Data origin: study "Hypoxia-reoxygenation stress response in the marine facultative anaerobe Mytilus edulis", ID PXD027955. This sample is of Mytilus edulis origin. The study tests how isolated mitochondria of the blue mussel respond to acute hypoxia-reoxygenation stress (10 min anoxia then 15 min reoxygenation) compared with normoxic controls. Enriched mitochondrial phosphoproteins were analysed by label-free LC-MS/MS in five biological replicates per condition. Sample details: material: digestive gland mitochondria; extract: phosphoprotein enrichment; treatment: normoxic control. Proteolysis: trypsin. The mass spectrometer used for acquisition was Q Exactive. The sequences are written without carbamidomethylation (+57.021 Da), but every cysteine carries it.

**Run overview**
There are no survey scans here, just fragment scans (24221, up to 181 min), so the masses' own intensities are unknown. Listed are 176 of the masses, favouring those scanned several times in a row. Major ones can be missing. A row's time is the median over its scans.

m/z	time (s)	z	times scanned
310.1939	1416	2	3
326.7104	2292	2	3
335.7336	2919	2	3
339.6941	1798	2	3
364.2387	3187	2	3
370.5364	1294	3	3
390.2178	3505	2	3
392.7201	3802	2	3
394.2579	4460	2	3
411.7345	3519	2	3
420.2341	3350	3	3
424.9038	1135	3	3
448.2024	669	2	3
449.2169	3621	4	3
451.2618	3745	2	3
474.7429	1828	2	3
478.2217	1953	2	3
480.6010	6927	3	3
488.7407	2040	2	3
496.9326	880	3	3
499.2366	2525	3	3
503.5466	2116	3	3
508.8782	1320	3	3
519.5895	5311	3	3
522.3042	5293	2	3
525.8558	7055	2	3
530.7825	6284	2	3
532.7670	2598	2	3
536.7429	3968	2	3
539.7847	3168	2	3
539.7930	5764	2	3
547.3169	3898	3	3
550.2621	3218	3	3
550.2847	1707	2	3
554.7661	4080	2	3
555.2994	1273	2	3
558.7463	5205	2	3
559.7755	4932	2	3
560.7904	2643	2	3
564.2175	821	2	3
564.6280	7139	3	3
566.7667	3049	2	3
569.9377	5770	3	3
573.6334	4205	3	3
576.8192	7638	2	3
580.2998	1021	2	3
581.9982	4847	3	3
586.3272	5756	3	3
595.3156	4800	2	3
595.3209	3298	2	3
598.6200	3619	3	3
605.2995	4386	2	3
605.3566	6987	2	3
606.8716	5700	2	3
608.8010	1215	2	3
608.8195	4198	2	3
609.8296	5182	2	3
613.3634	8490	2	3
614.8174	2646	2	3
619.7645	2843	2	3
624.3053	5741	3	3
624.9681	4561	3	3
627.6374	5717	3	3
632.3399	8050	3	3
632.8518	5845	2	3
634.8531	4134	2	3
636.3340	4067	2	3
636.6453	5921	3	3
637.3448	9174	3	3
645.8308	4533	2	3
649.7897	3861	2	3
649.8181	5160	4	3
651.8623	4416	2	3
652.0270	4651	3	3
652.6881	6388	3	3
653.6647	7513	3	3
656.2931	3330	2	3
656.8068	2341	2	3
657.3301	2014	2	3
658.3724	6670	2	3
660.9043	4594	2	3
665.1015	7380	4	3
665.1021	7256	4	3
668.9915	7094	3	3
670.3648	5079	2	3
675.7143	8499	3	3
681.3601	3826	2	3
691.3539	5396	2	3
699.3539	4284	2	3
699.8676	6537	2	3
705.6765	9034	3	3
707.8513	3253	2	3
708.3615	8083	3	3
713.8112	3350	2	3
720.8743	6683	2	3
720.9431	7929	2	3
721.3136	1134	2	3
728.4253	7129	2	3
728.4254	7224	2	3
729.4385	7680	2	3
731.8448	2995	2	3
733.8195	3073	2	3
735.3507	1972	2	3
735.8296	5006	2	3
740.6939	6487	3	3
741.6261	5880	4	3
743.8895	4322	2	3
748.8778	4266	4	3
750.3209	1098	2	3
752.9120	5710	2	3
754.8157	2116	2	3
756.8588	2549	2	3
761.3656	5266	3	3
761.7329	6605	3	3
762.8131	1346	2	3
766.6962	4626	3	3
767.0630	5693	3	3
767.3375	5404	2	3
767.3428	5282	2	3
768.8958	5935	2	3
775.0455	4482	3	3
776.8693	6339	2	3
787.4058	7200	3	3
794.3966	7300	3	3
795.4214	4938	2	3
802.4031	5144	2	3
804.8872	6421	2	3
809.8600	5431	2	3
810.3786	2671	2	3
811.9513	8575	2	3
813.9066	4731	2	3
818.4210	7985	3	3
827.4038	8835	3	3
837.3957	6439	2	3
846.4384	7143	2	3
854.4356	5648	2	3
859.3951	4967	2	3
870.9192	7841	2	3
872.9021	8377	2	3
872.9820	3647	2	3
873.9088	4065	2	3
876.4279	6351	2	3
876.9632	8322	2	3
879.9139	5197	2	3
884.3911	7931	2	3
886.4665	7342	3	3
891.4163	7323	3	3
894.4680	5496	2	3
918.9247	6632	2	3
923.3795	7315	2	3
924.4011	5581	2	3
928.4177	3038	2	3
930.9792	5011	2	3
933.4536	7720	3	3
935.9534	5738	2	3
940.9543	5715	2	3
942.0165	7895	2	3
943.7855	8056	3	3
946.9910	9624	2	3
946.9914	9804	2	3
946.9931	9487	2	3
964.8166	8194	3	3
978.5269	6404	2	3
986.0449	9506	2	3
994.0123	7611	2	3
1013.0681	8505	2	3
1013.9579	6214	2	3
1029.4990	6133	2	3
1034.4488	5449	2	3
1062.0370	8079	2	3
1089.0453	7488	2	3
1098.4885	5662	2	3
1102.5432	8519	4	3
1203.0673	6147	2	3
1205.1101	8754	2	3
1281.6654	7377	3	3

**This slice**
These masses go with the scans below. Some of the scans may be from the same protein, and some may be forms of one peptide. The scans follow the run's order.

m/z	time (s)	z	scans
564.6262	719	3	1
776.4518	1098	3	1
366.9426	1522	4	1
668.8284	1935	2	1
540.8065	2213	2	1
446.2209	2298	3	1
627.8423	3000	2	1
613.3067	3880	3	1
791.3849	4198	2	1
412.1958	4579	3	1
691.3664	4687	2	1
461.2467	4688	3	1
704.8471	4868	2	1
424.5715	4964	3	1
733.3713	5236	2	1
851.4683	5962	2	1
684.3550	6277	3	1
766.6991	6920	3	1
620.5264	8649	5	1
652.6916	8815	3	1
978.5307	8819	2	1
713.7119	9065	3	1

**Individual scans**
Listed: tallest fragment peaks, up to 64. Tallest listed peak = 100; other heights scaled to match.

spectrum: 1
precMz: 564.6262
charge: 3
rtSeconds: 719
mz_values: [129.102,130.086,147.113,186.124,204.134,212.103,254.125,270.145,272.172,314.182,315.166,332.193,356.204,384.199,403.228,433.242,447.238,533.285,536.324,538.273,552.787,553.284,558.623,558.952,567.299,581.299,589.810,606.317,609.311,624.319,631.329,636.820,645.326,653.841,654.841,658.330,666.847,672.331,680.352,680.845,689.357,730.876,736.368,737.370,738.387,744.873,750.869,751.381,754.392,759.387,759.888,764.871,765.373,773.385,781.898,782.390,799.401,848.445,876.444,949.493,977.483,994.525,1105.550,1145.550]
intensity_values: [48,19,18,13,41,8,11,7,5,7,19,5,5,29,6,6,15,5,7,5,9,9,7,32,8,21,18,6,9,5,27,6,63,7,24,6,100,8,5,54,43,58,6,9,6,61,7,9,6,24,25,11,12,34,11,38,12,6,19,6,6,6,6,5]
Suggested sequence: [Acetyl]-ANRPGAQRPNGQAQGK
Confidence: firm, 99%
Annotation:
| m/z | ion |
|---|---|
| 129.102 | y1-H2O |
| 130.086 | y1-NH3 |
| 147.113 | y1 |
| 186.124 | y2-H2O |
| 204.134 | y2 |
| 212.103 | int(PN) |
| 314.182 | y3-H2O |
| 315.166 | y3-NH3 |
| 332.193 | y3 |
| 356.204 | a3 |
| 384.199 | b3 |
| 403.228 | y4 |
| 447.238 | b8++ |
| 538.273 | b5 |
| 552.787 | b10++ |
| 553.284 | b10++ iso1 |
| 558.623 | prec-H2O+++ |
| 558.952 | prec-NH3+++ |
| 581.299 | b11++ |
| 606.317 | y12++ |
| 609.311 | b6 |
| 636.820 | b12-NH3++ |
| 645.326 | b12++ |
| 654.841 | y13++ |
| 672.331 | b13-NH3++ |
| 680.845 | b13++ |
| 736.368 | b14-NH3++ |
| 737.370 | b7 |
| 744.873 | b14++ |
| 764.871 | b15-NH3++ |
| 765.373 | b15-NH3++ iso1 |
| 773.385 | b15++ |
| 799.401 | y8 |
| 876.444 | b8-NH3 |

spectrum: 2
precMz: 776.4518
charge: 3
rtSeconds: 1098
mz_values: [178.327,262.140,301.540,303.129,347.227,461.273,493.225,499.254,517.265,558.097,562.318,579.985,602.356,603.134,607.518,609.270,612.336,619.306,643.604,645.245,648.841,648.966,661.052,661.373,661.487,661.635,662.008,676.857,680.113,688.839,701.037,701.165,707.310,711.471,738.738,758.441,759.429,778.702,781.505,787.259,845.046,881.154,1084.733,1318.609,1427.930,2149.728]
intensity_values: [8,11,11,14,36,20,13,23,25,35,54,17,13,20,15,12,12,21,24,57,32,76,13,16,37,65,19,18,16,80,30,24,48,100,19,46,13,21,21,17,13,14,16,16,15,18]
Suggested sequence: no confident match

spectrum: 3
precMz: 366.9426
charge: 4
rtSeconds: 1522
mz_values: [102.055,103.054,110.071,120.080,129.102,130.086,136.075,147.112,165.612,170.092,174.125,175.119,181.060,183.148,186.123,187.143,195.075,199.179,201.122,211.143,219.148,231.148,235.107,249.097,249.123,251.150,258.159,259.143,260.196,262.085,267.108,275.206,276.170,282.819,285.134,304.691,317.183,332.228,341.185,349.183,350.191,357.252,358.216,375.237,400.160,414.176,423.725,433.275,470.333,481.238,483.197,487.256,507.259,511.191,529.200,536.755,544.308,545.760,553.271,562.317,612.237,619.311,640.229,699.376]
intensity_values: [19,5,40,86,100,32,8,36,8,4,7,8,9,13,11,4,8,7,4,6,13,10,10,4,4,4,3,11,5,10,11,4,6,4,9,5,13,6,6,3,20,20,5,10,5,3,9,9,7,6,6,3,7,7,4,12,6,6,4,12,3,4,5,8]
Suggested sequence: KFVEDFHETGKK
Confidence: firm, 99%
Annotation:
| m/z | ion |
|---|---|
| 102.055 | imm. E |
| 110.071 | imm. H |
| 120.080 | imm. F |
| 129.102 | y1-H2O |
| 130.086 | y1-NH3 |
| 147.112 | y1 |
| 186.123 | int(GK) |
| 249.097 | int(HE-H2O) |
| 258.159 | b2-H2O |
| 259.143 | b2-NH3 |
| 267.108 | int(HE) |
| 275.206 | y2 |
| 276.170 | b2 |
| 282.819 | y7+++ |
| 285.134 | int(FH) |
| 332.228 | y3 |
| 341.185 | y6-H2O++ |
| 350.191 | y6++ |
| 375.237 | b3 |
| 400.160 | int(DFH) |
| 414.176 | int(FHE) |
| 423.725 | y7++ |
| 433.275 | y4 |
| 481.238 | y8++ |
| 487.256 | b4-NH3 |
| 529.200 | int(EDFH) |
| 536.755 | y9-H2O++ |
| 544.308 | y5-H2O |
| 545.760 | y9++ |
| 562.317 | y5 |
| 619.311 | b5 |
| 699.376 | y6 |

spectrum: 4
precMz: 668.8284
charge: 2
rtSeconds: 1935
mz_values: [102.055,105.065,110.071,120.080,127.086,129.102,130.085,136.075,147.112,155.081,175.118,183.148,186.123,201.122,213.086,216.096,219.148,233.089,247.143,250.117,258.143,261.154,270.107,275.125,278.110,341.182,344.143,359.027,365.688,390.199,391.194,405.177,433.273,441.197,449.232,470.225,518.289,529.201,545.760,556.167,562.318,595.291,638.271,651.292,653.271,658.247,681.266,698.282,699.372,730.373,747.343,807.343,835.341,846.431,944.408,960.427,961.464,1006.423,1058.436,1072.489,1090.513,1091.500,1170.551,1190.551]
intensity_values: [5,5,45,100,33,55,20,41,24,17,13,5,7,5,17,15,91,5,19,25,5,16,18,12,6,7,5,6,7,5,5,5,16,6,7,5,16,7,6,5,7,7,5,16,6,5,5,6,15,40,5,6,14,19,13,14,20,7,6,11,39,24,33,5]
Compared with scan 3, this peptide measures about 128.10 Da lighter. The peaks in common include that scan's y1, y4, y5, y6 and y9++. Shifted by that mass: scan 3's b3 to 247.143 (b2 here).
Suggested sequence: FVEDFHETGKK
Confidence: firm, 99%
Annotation:
| m/z | ion |
|---|---|
| 102.055 | imm. E |
| 110.071 | imm. H |
| 120.080 | imm. F |
| 129.102 | y1-H2O |
| 130.085 | y1-NH3 |
| 147.112 | y1 |
| 186.123 | int(GK) |
| 219.148 | a2 |
| 247.143 | b2 |
| 341.182 | y6-H2O++ |
| 344.143 | int(VED) |
| 433.273 | y4 |
| 529.201 | int(EDFH) |
| 545.760 | y9++ |
| 562.318 | y5 |
| 595.291 | y10++ |
| 638.271 | b5 |
| 699.372 | y6 |
| 846.431 | y7 |
| 961.464 | y8 |
| 1072.489 | y9-H2O |
| 1090.513 | y9 |
| 1190.551 | b10 |

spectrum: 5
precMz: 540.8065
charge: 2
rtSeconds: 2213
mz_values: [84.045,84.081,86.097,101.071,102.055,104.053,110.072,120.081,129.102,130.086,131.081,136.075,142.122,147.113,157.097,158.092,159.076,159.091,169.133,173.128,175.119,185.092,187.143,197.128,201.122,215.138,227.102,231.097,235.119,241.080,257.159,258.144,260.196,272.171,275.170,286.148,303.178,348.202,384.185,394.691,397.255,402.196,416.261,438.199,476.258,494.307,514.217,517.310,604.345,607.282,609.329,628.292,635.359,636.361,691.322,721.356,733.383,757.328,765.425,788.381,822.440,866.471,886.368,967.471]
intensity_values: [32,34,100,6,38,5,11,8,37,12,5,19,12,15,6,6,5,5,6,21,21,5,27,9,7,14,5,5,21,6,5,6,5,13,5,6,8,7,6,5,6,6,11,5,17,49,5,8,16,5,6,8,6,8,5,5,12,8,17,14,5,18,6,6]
Suggested sequence: ITTGVDPHIK
Confidence: firm, 99%
Annotation:
| m/z | ion |
|---|---|
| 84.081 | imm. K-NH3 |
| 86.097 | imm. L/I |
| 110.072 | imm. H |
| 129.102 | y1-H2O |
| 130.086 | y1-NH3 |
| 147.113 | y1 |
| 187.143 | a2 |
| 197.128 | b2-H2O |
| 215.138 | b2 |
| 258.144 | int(TGV) |
| 260.196 | y2 |
| 348.202 | int(PHI) |
| 397.255 | y3 |
| 494.307 | y4 |
| 609.329 | y5 |
| 765.425 | y7 |
| 866.471 | y8 |

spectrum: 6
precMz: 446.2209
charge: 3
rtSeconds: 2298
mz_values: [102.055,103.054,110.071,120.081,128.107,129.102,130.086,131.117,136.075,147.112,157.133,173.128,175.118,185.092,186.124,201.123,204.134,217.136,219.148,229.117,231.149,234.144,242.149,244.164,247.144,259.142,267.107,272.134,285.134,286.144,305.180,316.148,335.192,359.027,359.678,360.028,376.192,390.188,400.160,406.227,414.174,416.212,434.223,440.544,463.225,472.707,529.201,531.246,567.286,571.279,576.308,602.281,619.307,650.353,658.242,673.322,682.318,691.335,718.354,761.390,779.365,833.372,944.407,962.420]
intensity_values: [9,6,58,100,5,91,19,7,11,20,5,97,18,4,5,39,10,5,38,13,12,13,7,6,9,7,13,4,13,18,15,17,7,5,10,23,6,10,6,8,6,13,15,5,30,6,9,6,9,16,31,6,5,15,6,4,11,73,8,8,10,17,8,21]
Relative to scan 3, the neutral mass is about 128.10 Da lighter. Shared peaks include that scan's b5 and y1. Moved by the same mass, divided by the ion's charge: scan 3's y3 to 204.134 (y2 here), y4 to 305.180 (y3 here), y5 to 434.223 (y4 here), y6 to 571.279 (y5 here), y6++ to 286.144 (y5++ here).
Suggested sequence: KFVEDFHETGK
Confidence: firm, 99%
Annotation:
| m/z | ion |
|---|---|
| 102.055 | imm. E |
| 110.071 | imm. H |
| 120.081 | imm. F |
| 129.102 | y1-H2O |
| 130.086 | y1-NH3 |
| 147.112 | y1 |
| 186.124 | y2-H2O |
| 204.134 | y2 |
| 259.142 | b2-NH3 |
| 286.144 | y5++ |
| 305.180 | y3 |
| 359.678 | y6++ |
| 400.160 | int(DFH) |
| 414.174 | int(FHE) |
| 416.212 | y4-H2O |
| 434.223 | y4 |
| 440.544 | prec-NH3+++ |
| 472.707 | y8-H2O++ |
| 529.201 | int(EDFH) |
| 531.246 | y9++ |
| 571.279 | y5 |
| 602.281 | b5-NH3 |
| 619.307 | b5 |
| 718.354 | y6 |
| 833.372 | y7 |
| 944.407 | y8-H2O |
| 962.420 | y8 |

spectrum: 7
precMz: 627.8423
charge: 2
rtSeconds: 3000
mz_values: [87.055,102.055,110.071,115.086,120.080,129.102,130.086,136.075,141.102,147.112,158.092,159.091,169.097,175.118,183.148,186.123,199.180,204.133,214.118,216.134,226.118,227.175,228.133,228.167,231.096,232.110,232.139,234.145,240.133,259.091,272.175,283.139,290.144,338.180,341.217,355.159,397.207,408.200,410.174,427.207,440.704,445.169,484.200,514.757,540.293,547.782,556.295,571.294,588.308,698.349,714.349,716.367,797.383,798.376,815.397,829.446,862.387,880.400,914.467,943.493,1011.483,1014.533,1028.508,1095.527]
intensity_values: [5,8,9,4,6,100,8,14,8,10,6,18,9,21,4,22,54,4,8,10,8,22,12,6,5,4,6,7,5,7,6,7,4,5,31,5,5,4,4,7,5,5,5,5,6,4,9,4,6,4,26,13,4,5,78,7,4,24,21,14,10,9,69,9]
Suggested sequence: IINVTSSLHDR
Confidence: firm, 99%
Annotation:
| m/z | ion |
|---|---|
| 87.055 | imm. N |
| 110.071 | imm. H |
| 158.092 | y1-NH3 |
| 175.118 | y1 |
| 186.123 | int(NV-CO) |
| 199.180 | a2 |
| 214.118 | int(NV) |
| 227.175 | b2 |
| 228.133 | int(IN) |
| 290.144 | y2 |
| 338.180 | int(SLH) |
| 341.217 | b3 |
| 408.200 | y7++ |
| 410.174 | y3-NH3 |
| 427.207 | y3 |
| 514.757 | y9++ |
| 540.293 | y4 |
| 571.294 | y10++ |
| 714.349 | y6 |
| 797.383 | y7-H2O |
| 798.376 | y7-NH3 |
| 815.397 | y7 |
| 914.467 | y8 |
| 1011.483 | y9-NH3 |
| 1028.508 | y9 |

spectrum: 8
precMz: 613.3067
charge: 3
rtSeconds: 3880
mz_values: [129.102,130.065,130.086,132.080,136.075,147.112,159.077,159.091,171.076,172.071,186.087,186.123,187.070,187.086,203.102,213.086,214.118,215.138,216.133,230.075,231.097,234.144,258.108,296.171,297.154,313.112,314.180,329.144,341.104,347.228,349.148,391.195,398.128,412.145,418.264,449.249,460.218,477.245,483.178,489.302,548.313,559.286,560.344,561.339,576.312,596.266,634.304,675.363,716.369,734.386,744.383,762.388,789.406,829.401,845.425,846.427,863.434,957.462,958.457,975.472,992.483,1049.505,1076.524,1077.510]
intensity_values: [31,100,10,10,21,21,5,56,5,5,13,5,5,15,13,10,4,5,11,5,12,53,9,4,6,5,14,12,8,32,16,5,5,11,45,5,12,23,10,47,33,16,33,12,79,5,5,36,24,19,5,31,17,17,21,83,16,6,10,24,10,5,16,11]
Suggested sequence: KGQYVWTEGNDAAALSK
Confidence: firm, 99%
Annotation:
| m/z | ion |
|---|---|
| 129.102 | y1-H2O |
| 130.086 | y1-NH3 |
| 136.075 | imm. Y |
| 147.112 | y1 |
| 159.077 | int(EG-CO) |
| 159.091 | imm. W |
| 172.071 | int(GN) |
| 186.087 | int(GQ) |
| 186.123 | b2 |
| 187.070 | int(EG) |
| 203.102 | int(TE-CO) |
| 213.086 | int(TE-H2O) |
| 214.118 | int(AAA) |
| 216.133 | y2-H2O |
| 230.075 | int(ND) |
| 231.097 | int(TE) |
| 234.144 | y2 |
| 258.108 | int(DAA) |
| 296.171 | b3-H2O |
| 297.154 | b3-NH3 |
| 314.180 | b3 |
| 329.144 | int(DAAA) |
| 347.228 | y3 |
| 349.148 | int(GQY) |
| 391.195 | int(QYV) |
| 418.264 | y4 |
| 449.249 | a4 |
| 460.218 | b4-NH3 |
| 477.245 | b4 |
| 489.302 | y5 |
| 548.313 | a5 |
| 559.286 | b5-NH3 |
| 560.344 | y6 |
| 576.312 | b5 |
| 675.363 | y7 |
| 744.383 | b6-H2O |
| 762.388 | b6 |
| 789.406 | y8 |
| 829.401 | y9-NH3 |
| 845.425 | b7-H2O |
| 846.427 | y9 |
| 863.434 | b7 |
| 957.462 | y10-H2O |
| 975.472 | y10 |
| 992.483 | b8 |
| 1049.505 | b9 |
| 1076.524 | y11 |

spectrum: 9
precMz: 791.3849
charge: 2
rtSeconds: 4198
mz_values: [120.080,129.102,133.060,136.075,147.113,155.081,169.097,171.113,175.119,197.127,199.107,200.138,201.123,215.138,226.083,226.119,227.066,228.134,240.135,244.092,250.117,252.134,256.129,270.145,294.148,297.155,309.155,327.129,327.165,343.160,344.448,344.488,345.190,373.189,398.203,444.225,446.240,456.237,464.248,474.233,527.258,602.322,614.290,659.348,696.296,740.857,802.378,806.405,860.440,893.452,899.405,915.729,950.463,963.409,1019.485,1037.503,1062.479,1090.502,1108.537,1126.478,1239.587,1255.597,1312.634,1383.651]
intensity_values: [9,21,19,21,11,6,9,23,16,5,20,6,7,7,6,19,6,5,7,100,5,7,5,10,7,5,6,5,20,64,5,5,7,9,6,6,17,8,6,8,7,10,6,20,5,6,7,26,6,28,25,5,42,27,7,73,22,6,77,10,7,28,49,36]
Suggested sequence: TPAGFASGSFGPTTAGR
Confidence: firm, 99%
Annotation:
| m/z | ion |
|---|---|
| 120.080 | imm. F |
| 155.081 | int(GP) |
| 169.097 | int(PA) |
| 171.113 | a2 |
| 175.119 | y1 |
| 199.107 | b2 |
| 226.119 | int(PAG) |
| 252.134 | b3-H2O |
| 256.129 | int(GPT) |
| 270.145 | b3 |
| 309.155 | b4-H2O |
| 327.165 | b4 |
| 373.189 | int(PAGF) |
| 444.225 | int(PAGFA) |
| 446.240 | a5 |
| 474.233 | b5 |
| 527.258 | b6-H2O |
| 602.322 | y6 |
| 614.290 | b7-H2O |
| 659.348 | y7 |
| 740.857 | y16++ |
| 806.405 | y8 |
| 893.452 | y9 |
| 950.463 | y10 |
| 1019.485 | y11-H2O |
| 1037.503 | y11 |
| 1108.537 | y12 |
| 1255.597 | y13 |
| 1312.634 | y14 |
| 1383.651 | y15 |

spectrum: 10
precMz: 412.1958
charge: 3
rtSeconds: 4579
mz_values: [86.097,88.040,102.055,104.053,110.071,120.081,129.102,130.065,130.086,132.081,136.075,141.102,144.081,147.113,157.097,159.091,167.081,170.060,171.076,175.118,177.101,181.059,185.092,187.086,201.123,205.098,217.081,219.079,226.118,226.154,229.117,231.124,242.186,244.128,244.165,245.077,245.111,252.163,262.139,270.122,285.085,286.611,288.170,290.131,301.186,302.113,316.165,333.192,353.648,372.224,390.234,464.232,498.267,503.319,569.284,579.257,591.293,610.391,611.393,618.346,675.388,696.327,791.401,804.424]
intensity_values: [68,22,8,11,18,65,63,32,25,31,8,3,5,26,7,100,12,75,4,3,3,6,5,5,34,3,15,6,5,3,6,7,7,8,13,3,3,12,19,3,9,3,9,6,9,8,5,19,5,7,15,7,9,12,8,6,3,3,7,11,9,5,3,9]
Suggested sequence: WDEWDLKDK
Confidence: firm, 99%
Annotation:
| m/z | ion |
|---|---|
| 86.097 | imm. L/I |
| 88.040 | imm. D |
| 102.055 | imm. E |
| 129.102 | y1-H2O |
| 130.086 | y1-NH3 |
| 147.113 | y1 |
| 159.091 | imm. W |
| 244.128 | y2-H2O |
| 245.111 | y2-NH3 |
| 252.163 | y4++ |
| 262.139 | y2 |
| 302.113 | b2 |
| 372.224 | y3-H2O |
| 390.234 | y3 |
| 503.319 | y4 |
| 618.346 | y5 |
| 804.424 | y6 |

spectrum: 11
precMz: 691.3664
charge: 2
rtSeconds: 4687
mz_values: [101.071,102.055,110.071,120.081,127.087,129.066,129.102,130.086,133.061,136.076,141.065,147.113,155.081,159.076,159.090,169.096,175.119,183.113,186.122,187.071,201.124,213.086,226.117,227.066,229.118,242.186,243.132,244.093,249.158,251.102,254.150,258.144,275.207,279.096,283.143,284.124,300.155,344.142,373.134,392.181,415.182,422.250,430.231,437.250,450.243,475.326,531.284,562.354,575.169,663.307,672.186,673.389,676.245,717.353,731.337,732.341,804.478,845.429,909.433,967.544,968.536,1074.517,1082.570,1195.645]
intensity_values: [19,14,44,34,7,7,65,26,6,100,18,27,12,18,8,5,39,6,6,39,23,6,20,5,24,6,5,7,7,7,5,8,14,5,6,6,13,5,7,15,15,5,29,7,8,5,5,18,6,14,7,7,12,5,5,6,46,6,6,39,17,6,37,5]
Suggested sequence: ADLDYIESSIKK
Confidence: firm, 99%
Annotation:
| m/z | ion |
|---|---|
| 102.055 | imm. E |
| 129.102 | y1-H2O |
| 130.086 | y1-NH3 |
| 136.076 | imm. Y |
| 147.113 | y1 |
| 159.076 | a2 |
| 183.113 | int(SI-H2O) |
| 187.071 | b2 |
| 201.124 | int(SI) |
| 229.118 | int(DL) |
| 242.186 | int(IK) |
| 243.132 | int(IE) |
| 251.102 | int(DY-CO) |
| 275.207 | y2 |
| 279.096 | int(DY) |
| 300.155 | b3 |
| 344.142 | int(DLD) |
| 392.181 | int(LDY) |
| 415.182 | b4 |
| 475.326 | y4 |
| 562.354 | y5 |
| 673.389 | y6-H2O |
| 804.478 | y7 |
| 967.544 | y8 |
| 1082.570 | y9 |
| 1195.645 | y10 |

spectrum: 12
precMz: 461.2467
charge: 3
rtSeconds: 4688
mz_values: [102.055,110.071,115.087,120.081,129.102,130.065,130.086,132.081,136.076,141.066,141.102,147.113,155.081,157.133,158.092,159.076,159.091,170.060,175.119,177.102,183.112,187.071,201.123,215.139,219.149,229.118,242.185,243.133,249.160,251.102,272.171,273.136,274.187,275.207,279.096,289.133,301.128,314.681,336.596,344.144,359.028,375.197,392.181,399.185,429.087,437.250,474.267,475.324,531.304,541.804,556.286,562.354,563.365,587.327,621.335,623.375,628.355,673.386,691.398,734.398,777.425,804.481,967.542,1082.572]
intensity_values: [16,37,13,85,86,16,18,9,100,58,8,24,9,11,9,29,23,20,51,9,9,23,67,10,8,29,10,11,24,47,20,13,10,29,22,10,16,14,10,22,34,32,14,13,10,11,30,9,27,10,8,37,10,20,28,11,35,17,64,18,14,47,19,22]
The same neutral mass as scan 11, in a different charge state and at about the same time. The peaks in common include scan 11's b2, y1, y2, y4, y5, y7, y8 and y9.
Suggested sequence: ADLDYIESSIKK
Confidence: firm, 99%
Annotation:
| m/z | ion |
|---|---|
| 102.055 | imm. E |
| 129.102 | y1-H2O |
| 130.086 | y1-NH3 |
| 136.076 | imm. Y |
| 147.113 | y1 |
| 159.076 | a2 |
| 187.071 | b2 |
| 275.207 | y2 |
| 344.144 | int(DLD) |
| 392.181 | int(LDY) |
| 475.324 | y4 |
| 562.354 | y5 |
| 673.386 | y6-H2O |
| 691.398 | y6 |
| 804.481 | y7 |
| 967.542 | y8 |
| 1082.572 | y9 |

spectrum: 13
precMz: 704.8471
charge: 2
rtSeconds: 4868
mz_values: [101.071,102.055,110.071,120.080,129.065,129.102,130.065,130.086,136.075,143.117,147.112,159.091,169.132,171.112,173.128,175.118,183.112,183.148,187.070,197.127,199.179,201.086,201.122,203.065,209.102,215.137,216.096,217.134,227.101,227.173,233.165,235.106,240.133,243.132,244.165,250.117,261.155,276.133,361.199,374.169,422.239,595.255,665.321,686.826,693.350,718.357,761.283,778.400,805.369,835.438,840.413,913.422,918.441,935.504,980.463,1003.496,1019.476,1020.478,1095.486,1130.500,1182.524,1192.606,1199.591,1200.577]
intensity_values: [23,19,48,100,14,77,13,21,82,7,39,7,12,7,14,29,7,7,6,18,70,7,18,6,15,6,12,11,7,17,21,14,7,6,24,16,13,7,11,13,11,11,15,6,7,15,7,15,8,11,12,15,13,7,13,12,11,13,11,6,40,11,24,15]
Suggested sequence: LLSDSDINEFQK
Confidence: good, 90%
Annotation:
| m/z | ion |
|---|---|
| 101.071 | imm. Q |
| 102.055 | imm. E |
| 120.080 | imm. F |
| 129.102 | y1-H2O |
| 130.086 | y1-NH3 |
| 147.112 | y1 |
| 199.179 | a2 |
| 227.173 | b2 |
| 422.239 | y3 |
| 665.321 | y5 |
| 778.400 | y6 |
| 840.413 | b8-H2O |
| 980.463 | y8 |
| 1095.486 | y9 |
| 1182.524 | y10 |

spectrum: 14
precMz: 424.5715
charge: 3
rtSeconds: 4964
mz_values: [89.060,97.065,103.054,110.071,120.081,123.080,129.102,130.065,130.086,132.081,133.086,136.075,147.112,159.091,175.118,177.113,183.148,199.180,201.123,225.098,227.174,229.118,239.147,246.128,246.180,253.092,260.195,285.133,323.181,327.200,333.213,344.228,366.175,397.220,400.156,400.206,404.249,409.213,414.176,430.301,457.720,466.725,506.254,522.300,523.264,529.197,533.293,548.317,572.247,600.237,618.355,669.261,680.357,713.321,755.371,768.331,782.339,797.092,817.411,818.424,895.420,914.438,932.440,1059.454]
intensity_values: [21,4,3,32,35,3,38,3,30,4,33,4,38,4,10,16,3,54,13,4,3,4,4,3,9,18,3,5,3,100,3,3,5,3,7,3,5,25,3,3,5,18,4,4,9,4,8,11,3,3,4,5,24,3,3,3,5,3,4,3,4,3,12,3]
Suggested sequence: LLIDHFEASVK
Confidence: firm, 99%
Annotation:
| m/z | ion |
|---|---|
| 110.071 | imm. H |
| 120.081 | imm. F |
| 129.102 | y1-H2O |
| 130.086 | y1-NH3 |
| 147.112 | y1 |
| 199.180 | a2 |
| 201.123 | int(ID-CO) |
| 225.098 | int(DH-CO) |
| 227.174 | b2 |
| 229.118 | int(ID) |
| 246.180 | y2 |
| 253.092 | int(DH) |
| 285.133 | int(HF) |
| 333.213 | y3 |
| 366.175 | int(IDH) |
| 400.206 | y7-H2O++ |
| 404.249 | y4 |
| 409.213 | y7++ |
| 414.176 | int(HFE) |
| 457.720 | y8-H2O++ |
| 466.725 | y8++ |
| 523.264 | y9++ |
| 533.293 | y5 |
| 680.357 | y6 |
| 817.411 | y7 |
| 914.438 | y8-H2O |
| 932.440 | y8 |

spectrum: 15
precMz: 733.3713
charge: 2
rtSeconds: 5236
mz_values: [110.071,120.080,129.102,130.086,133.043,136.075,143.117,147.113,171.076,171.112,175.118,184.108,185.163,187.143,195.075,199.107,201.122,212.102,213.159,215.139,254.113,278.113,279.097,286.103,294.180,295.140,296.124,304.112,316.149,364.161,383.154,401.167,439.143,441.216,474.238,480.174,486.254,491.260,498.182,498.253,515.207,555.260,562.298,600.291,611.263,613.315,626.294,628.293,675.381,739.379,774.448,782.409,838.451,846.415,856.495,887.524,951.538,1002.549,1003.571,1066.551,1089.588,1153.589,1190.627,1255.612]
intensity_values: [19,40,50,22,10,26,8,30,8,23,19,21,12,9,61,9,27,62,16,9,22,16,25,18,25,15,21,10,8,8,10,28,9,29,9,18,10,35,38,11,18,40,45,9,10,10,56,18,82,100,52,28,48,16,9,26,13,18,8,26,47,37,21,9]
Suggested sequence: NPTSDLVLANM[Oxidation]FK
Confidence: firm, 99%
Annotation:
| m/z | ion |
|---|---|
| 120.080 | imm. F |
| 129.102 | y1-H2O |
| 130.086 | y1-NH3 |
| 147.113 | y1 |
| 171.112 | int(PT-CO) |
| 184.108 | a2 |
| 185.163 | int(LV-CO) |
| 195.075 | b2-NH3 |
| 199.107 | int(PT) |
| 212.102 | b2 |
| 213.159 | int(LV) |
| 286.103 | int(TSD-H2O) |
| 294.180 | y2 |
| 295.140 | b3-H2O |
| 296.124 | b3-NH3 |
| 304.112 | int(TSD) |
| 316.149 | int(SDL) |
| 383.154 | b4-NH3 |
| 401.167 | int(PTSD) |
| 441.216 | y3 |
| 491.260 | y4-CH4SO |
| 498.182 | b5-NH3 |
| 515.207 | b5 |
| 555.260 | y4 |
| 562.298 | y5-CH4SO |
| 611.263 | b6-NH3 |
| 613.315 | int(PTSDLV) |
| 626.294 | y5 |
| 628.293 | b6 |
| 675.381 | y6-CH4SO |
| 739.379 | y6 |
| 774.448 | y7-CH4SO |
| 838.451 | y7 |
| 951.538 | y8 |
| 1066.551 | y9 |
| 1089.588 | y10-CH4SO |
| 1153.589 | y10 |

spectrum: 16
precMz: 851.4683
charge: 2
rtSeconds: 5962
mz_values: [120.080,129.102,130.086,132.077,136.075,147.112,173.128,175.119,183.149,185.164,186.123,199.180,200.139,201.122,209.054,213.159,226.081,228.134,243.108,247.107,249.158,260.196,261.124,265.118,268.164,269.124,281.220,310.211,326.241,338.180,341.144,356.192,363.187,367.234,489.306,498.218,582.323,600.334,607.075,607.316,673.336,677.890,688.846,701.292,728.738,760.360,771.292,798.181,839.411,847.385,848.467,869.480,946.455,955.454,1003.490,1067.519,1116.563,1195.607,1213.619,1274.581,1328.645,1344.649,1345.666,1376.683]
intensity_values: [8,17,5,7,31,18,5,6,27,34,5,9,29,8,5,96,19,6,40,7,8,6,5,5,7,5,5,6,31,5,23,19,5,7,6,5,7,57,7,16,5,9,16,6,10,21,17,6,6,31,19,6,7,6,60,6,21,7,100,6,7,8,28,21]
Suggested sequence: VLIYPIGVSCPQDLK
Confidence: firm, 99%
Annotation:
| m/z | ion |
|---|---|
| 129.102 | y1-H2O |
| 130.086 | y1-NH3 |
| 136.075 | imm. Y |
| 147.112 | y1 |
| 185.164 | a2 |
| 213.159 | b2 |
| 260.196 | y2 |
| 261.124 | int(YP) |
| 268.164 | int(PIG) |
| 326.241 | b3 |
| 341.144 | int(PQD) |
| 367.234 | int(PIGV) |
| 489.306 | b4 |
| 582.323 | y5-H2O |
| 600.334 | y5 |
| 607.316 | y11++ |
| 688.846 | y12++ |
| 760.360 | y6 |
| 946.455 | y8 |
| 1003.490 | y9 |
| 1116.563 | y10 |
| 1195.607 | y11-H2O |
| 1213.619 | y11 |
| 1376.683 | y12 |

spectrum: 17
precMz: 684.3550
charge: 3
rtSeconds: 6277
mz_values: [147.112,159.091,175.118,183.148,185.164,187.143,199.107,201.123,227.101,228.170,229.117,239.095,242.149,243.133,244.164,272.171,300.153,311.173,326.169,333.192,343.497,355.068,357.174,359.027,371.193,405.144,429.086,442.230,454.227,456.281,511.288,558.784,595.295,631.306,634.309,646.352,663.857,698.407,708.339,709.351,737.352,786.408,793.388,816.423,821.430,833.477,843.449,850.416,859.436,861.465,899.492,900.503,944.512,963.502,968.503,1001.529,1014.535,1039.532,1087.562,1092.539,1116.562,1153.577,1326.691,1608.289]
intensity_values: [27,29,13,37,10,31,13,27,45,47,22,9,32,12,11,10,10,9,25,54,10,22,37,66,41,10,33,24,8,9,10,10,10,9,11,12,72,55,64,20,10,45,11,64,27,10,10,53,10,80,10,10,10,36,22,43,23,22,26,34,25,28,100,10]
Suggested sequence: KVEVLEYPELGM[Oxidation]EAIWK via the M+1 peak
Confidence: firm, 99%
Annotation:
| m/z | ion |
|---|---|
| 147.112 | y1 |
| 159.091 | imm. W |
| 228.170 | b2 |
| 300.153 | int(ELG) |
| 333.192 | y2 |
| 405.144 | int(GM[Oxidation]EA) |
| 456.281 | b4 |
| 595.295 | y10++ |
| 646.352 | y5 |
| 698.407 | b6 |
| 786.408 | y7-CH4SO |
| 793.388 | y6 |
| 833.477 | a7 |
| 843.449 | b7-H2O |
| 850.416 | y7 |
| 859.436 | b15++ |
| 861.465 | b7 |
| 899.492 | y8-CH4SO |
| 900.503 | y8-CH4SO iso1 |
| 963.502 | y8 |
| 1087.562 | b9 |
| 1092.539 | y9 |

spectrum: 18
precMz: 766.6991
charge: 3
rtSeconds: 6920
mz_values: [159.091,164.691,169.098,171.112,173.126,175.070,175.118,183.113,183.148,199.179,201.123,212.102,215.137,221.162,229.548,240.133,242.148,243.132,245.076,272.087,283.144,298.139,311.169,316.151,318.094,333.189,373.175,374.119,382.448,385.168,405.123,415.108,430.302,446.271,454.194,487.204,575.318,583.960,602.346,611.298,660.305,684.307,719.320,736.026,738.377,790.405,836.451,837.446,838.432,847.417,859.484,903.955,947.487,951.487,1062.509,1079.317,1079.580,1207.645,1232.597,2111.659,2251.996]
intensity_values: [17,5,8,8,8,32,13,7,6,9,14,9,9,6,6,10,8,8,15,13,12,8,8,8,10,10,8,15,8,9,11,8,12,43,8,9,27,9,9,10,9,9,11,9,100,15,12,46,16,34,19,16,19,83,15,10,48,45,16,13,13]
Suggested sequence: SSDDSLDEELQKNVYELSAR
Confidence: firm, 99%
Annotation:
| m/z | ion |
|---|---|
| 173.126 | int(SL-CO) |
| 175.070 | b2 |
| 175.118 | y1 |
| 183.113 | int(SL-H2O) |
| 201.123 | int(SL) |
| 215.137 | int(EL-CO) |
| 242.148 | int(LQ) |
| 243.132 | int(EL) |
| 245.076 | int(DE) |
| 272.087 | b3-H2O |
| 298.139 | int(DSL-H2O) |
| 316.151 | int(DSL) |
| 318.094 | int(SDD) |
| 333.189 | y3 |
| 374.119 | int(DEE) |
| 405.123 | b4 |
| 446.271 | y4 |
| 487.204 | int(LDEE) |
| 575.318 | y5 |
| 738.377 | y6 |
| 837.446 | y7 |
| 838.432 | y14-H2O++ |
| 847.417 | y14++ |
| 903.955 | y15++ |
| 947.487 | y16++ |
| 951.487 | y8 |
| 1062.509 | y18++ |
| 1079.580 | y9 |
| 1207.645 | y10 |

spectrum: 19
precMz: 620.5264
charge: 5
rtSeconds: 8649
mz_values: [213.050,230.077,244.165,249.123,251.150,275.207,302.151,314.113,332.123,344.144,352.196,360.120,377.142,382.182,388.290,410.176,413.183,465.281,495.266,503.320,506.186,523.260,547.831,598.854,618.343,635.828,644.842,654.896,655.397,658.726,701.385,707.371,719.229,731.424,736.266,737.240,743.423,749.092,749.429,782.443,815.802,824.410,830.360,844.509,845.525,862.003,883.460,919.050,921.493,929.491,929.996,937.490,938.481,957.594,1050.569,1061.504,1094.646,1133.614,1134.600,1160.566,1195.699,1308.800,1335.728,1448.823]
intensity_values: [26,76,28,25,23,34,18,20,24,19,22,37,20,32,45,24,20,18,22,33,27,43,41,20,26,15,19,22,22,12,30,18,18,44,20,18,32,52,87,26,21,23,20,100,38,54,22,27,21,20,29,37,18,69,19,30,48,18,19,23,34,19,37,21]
Suggested sequence: DNFEM[Oxidation]TVGTNHLGPFLLTHLLLDDLKK via the M+1 peak
Confidence: good, 90%
Next best: DNFEM[Oxidation]TVGTN[Deamidated]HLGPFLLTHLLLDDLKK - speculative, 5%
Annotation under the best match:
| m/z | ion |
|---|---|
| 213.050 | b2-NH3 |
| 230.077 | b2 |
| 251.150 | int(HL) |
| 275.207 | y2 |
| 302.151 | int(GPF) |
| 344.144 | int(LDD) |
| 352.196 | int(LTH) |
| 360.120 | b3-NH3 |
| 377.142 | b3 |
| 388.290 | y3 |
| 410.176 | int(GTNH) |
| 465.281 | int(LLTH) |
| 503.320 | y4 |
| 506.186 | b4 |
| 547.831 | y9++ |
| 618.343 | y5 |
| 654.896 | y11++ |
| 655.397 | y11++ iso1 |
| 731.424 | y6 |
| 736.266 | b6-H2O |
| 737.240 | b6-NH3 |
| 749.092 | y20+++ |
| 749.429 | y20+++ iso1 |
| 815.802 | y22+++ |
| 830.360 | b15-NH3++ |
| 844.509 | y7 |
| 862.003 | y15++ |
| 957.594 | y8 |
| 1094.646 | y9 |
| 1195.699 | y10 |
| 1308.800 | y11 |

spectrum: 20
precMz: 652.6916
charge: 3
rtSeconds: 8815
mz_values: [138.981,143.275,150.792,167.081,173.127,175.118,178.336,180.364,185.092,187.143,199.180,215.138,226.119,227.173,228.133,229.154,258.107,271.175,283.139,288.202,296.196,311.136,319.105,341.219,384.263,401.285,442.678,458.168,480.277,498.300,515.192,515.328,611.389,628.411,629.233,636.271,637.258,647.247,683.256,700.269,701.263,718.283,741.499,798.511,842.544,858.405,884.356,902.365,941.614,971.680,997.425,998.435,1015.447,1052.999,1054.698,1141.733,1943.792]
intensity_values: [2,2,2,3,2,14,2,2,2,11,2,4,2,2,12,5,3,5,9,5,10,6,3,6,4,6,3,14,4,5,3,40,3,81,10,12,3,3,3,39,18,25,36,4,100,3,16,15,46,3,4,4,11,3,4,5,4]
Suggested sequence: EGAAM[Oxidation]GNAPSIVTILNLIR
Confidence: firm, 99%
Annotation:
| m/z | ion |
|---|---|
| 167.081 | int(PS-H2O) |
| 175.118 | y1 |
| 185.092 | int(PS) |
| 187.143 | int(TI-CO) |
| 199.180 | int(IL-CO) |
| 215.138 | int(TI) |
| 227.173 | int(IL) |
| 228.133 | int(LN) |
| 258.107 | b3 |
| 271.175 | y2-NH3 |
| 283.139 | int(NAP) |
| 288.202 | y2 |
| 311.136 | b4-H2O |
| 319.105 | int(M[Oxidation]GN) |
| 341.219 | int(ILN) |
| 384.263 | y3-NH3 |
| 401.285 | y3 |
| 458.168 | b5-H2O |
| 498.300 | y4-NH3 |
| 515.192 | b6-H2O |
| 515.328 | y4 |
| 611.389 | y5-NH3 |
| 628.411 | y5 |
| 629.233 | b7-H2O |
| 647.247 | b7 |
| 700.269 | b8-H2O |
| 701.263 | b8-NH3 |
| 718.283 | b8 |
| 741.499 | y6 |
| 842.544 | y7 |
| 884.356 | b10-H2O |
| 902.365 | b10 |
| 941.614 | y8 |
| 998.435 | b11-NH3 |
| 1015.447 | b11 |
| 1054.698 | y9 |
| 1141.733 | y10 |

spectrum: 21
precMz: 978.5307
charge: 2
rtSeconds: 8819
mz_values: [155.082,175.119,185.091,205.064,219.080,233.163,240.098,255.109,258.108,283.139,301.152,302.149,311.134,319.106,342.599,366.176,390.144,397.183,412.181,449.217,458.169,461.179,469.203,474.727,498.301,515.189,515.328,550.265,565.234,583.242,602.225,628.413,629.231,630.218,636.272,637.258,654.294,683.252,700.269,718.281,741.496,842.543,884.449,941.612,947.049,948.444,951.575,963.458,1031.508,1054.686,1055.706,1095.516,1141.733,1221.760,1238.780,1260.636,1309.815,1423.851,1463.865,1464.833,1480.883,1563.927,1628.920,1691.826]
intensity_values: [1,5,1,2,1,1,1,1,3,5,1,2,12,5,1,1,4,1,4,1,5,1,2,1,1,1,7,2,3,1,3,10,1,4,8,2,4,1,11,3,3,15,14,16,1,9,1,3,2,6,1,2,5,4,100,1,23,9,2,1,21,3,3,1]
The same neutral mass as scan 20, in a different charge state and at about the same time. Recurring here: that scan's y1, y4, y5, y6, y7, y8, y9 and y10.
Suggested sequence: EGAAM[Oxidation]GNAPSIVTILNLIR
Confidence: firm, 99%
Annotation:
| m/z | ion |
|---|---|
| 175.119 | y1 |
| 185.091 | int(PS) |
| 205.064 | int(M[Oxidation]G) |
| 219.080 | int(AM[Oxidation]) |
| 240.098 | b3-H2O |
| 258.108 | b3 |
| 283.139 | int(NAP) |
| 311.134 | b4-H2O |
| 319.106 | int(M[Oxidation]GN) |
| 390.144 | int(AM[Oxidation]GN) |
| 412.181 | b5-CH4SO |
| 458.169 | b5-H2O |
| 469.203 | b6-CH4SO |
| 498.301 | y4-NH3 |
| 515.189 | b6-H2O |
| 515.328 | y4 |
| 583.242 | b7-CH4SO |
| 628.413 | y5 |
| 629.231 | b7-H2O |
| 630.218 | b7-NH3 |
| 700.269 | b8-H2O |
| 718.281 | b8 |
| 741.496 | y6 |
| 842.543 | y7 |
| 941.612 | y8 |
| 1054.686 | y9 |
| 1141.733 | y10 |
| 1221.760 | y11-NH3 |
| 1238.780 | y11 |
| 1309.815 | y12 |
| 1423.851 | y13 |
| 1463.865 | y14-NH3 |
| 1480.883 | y14 |
| 1563.927 | y15-CH4SO |
Apparently also in the isolation window: AVLTCFGDVVTPGFFTQFPTAEDIM[Oxidation]R, 3+, precursor 979.14. Ions: y4 550.265, y8 948.444, b9 963.458, y9 1095.516

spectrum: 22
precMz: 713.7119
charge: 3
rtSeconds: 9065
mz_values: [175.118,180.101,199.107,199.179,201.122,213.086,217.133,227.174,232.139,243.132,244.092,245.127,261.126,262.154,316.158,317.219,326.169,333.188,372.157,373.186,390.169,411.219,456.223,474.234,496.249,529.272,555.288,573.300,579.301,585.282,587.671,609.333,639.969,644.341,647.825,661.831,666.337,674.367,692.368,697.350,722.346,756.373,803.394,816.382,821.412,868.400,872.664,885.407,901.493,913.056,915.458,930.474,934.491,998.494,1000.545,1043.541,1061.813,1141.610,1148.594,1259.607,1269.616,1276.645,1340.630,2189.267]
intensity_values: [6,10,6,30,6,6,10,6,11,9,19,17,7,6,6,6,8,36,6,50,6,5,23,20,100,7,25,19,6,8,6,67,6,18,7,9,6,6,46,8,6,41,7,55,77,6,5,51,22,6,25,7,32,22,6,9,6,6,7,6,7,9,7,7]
Suggested sequence: LLPFQTVAGDVLEM[Oxidation]LYTGR
Confidence: firm, 99%
Annotation:
| m/z | ion |
|---|---|
| 175.118 | y1 |
| 199.179 | a2 |
| 227.174 | b2 |
| 232.139 | y2 |
| 244.092 | int(AGD) |
| 316.158 | y3-NH3 |
| 333.188 | y3 |
| 372.157 | int(LEM[Oxidation]-H2O) |
| 373.186 | int(PFQ) |
| 390.169 | int(LEM[Oxidation]) |
| 474.234 | int(PFQT) |
| 496.249 | y4 |
| 573.300 | int(PFQTV) |
| 609.333 | y5 |
| 644.341 | int(PFQTVA) |
| 692.368 | y6-CH4SO |
| 756.373 | y6 |
| 821.412 | y7-CH4SO |
| 885.407 | y7 |
| 934.491 | y8-CH4SO |
| 998.494 | y8 |
| 1141.610 | b11 |
| 1148.594 | y10-CH4SO |
| 1269.616 | y11 |
| 1276.645 | y12-CH4SO |
| 1340.630 | y12 |

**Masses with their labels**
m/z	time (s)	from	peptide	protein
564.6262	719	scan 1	[Acetyl]-ANRPGAQRPNGQAQGK	small monomeric GTPase (A0A8S3SG42)
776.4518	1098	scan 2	unassigned	-
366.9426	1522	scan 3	KFVEDFHETGKK	Uncharacterized protein (A0A8S3QXK3)
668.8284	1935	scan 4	FVEDFHETGKK	Uncharacterized protein (A0A8S3QXK3)
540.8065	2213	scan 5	ITTGVDPHIK	a variant or close relative of EF-hand domain-containing protein (A0A8S3UAI9)
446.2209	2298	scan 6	KFVEDFHETGK	Uncharacterized protein (A0A8S3QXK3)
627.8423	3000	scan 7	IINVTSSLHDR	Uncharacterized protein (A0A8S3QXK3)
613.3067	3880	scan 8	KGQYVWTEGNDAAALSK	E4.2.1.2A (A0A8S3SXM3)
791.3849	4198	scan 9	TPAGFASGSFGPTTAGR	E4.2.1.2A (A0A8S3SXM3)
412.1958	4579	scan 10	WDEWDLKDK	EF-hand domain-containing protein (A0A8S3UAI9)
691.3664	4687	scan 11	ADLDYIESSIKK	Peptidase M28 domain-containing protein (A0A8S3R3M9)
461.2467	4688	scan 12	ADLDYIESSIKK	Peptidase M28 domain-containing protein (A0A8S3R3M9)
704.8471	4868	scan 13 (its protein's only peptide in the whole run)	LLSDSDINEFQK	Vacuolar protein sorting-associated protein 53 homolog (A0A8S3VHK8) (rests on one peptide)
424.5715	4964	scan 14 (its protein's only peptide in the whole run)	LLIDHFEASVK	long-chain-fatty-acid--CoA ligase (A0A8S3SQN8) (rests on one peptide)
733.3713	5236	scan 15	NPTSDLVLANM[Oxidation]FK	Peptidase M28 domain-containing protein (A0A8S3R3M9)
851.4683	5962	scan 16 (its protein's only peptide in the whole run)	VLIYPIGVSCPQDLK	Nose resistant-to-fluoxetine protein N-terminal domain-containing protein (A0A8S3TDZ8) (rests on one peptide)
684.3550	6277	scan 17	KVEVLEYPELGM[Oxidation]EAIWK via the M+1 peak	E4.2.1.2A (A0A8S3SXM3)
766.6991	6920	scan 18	SSDDSLDEELQKNVYELSAR	Uncharacterized protein (A0A8S3QXK3)
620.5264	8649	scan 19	DNFEM[Oxidation]TVGTNHLGPFLLTHLLLDDLKK via the M+1 peak	Uncharacterized protein (A0A8S3QXK3)
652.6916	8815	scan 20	EGAAM[Oxidation]GNAPSIVTILNLIR	EF-hand domain-containing protein (A0A8S3UAI9)
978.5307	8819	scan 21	EGAAM[Oxidation]GNAPSIVTILNLIR	EF-hand domain-containing protein (A0A8S3UAI9)
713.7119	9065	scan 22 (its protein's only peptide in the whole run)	LLPFQTVAGDVLEM[Oxidation]LYTGR	Transmembrane protein 43 (A0A8S3R1F1) (rests on one peptide)

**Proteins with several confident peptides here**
- Scans 3, 4, 6, 7, 18 and 19: 6 peptides of Uncharacterized protein (MEDL_12583, A0A8S3QXK3). These scans cover residues 85-96, 116-142, 152-162 and 294-313 of its 446 residues.
- Scans 5, 10, 20 and 21: 3 peptides of EF-hand domain-containing protein (MEDL_53384, A0A8S3UAI9) or of its close relatives.
- Scans 8, 9 and 17: 3 peptides of E4.2.1.2A (MEDL_34923, A0A8S3SXM3). These scans cover residues 257-273, 567-583 and 612-628 of its 658 residues.
- Scans 11, 12 and 15: 2 peptides of Peptidase M28 domain-containing protein (MEDL_18394, A0A8S3R3M9). These scans cover residues 23-34 and 225-237 of its 373 residues.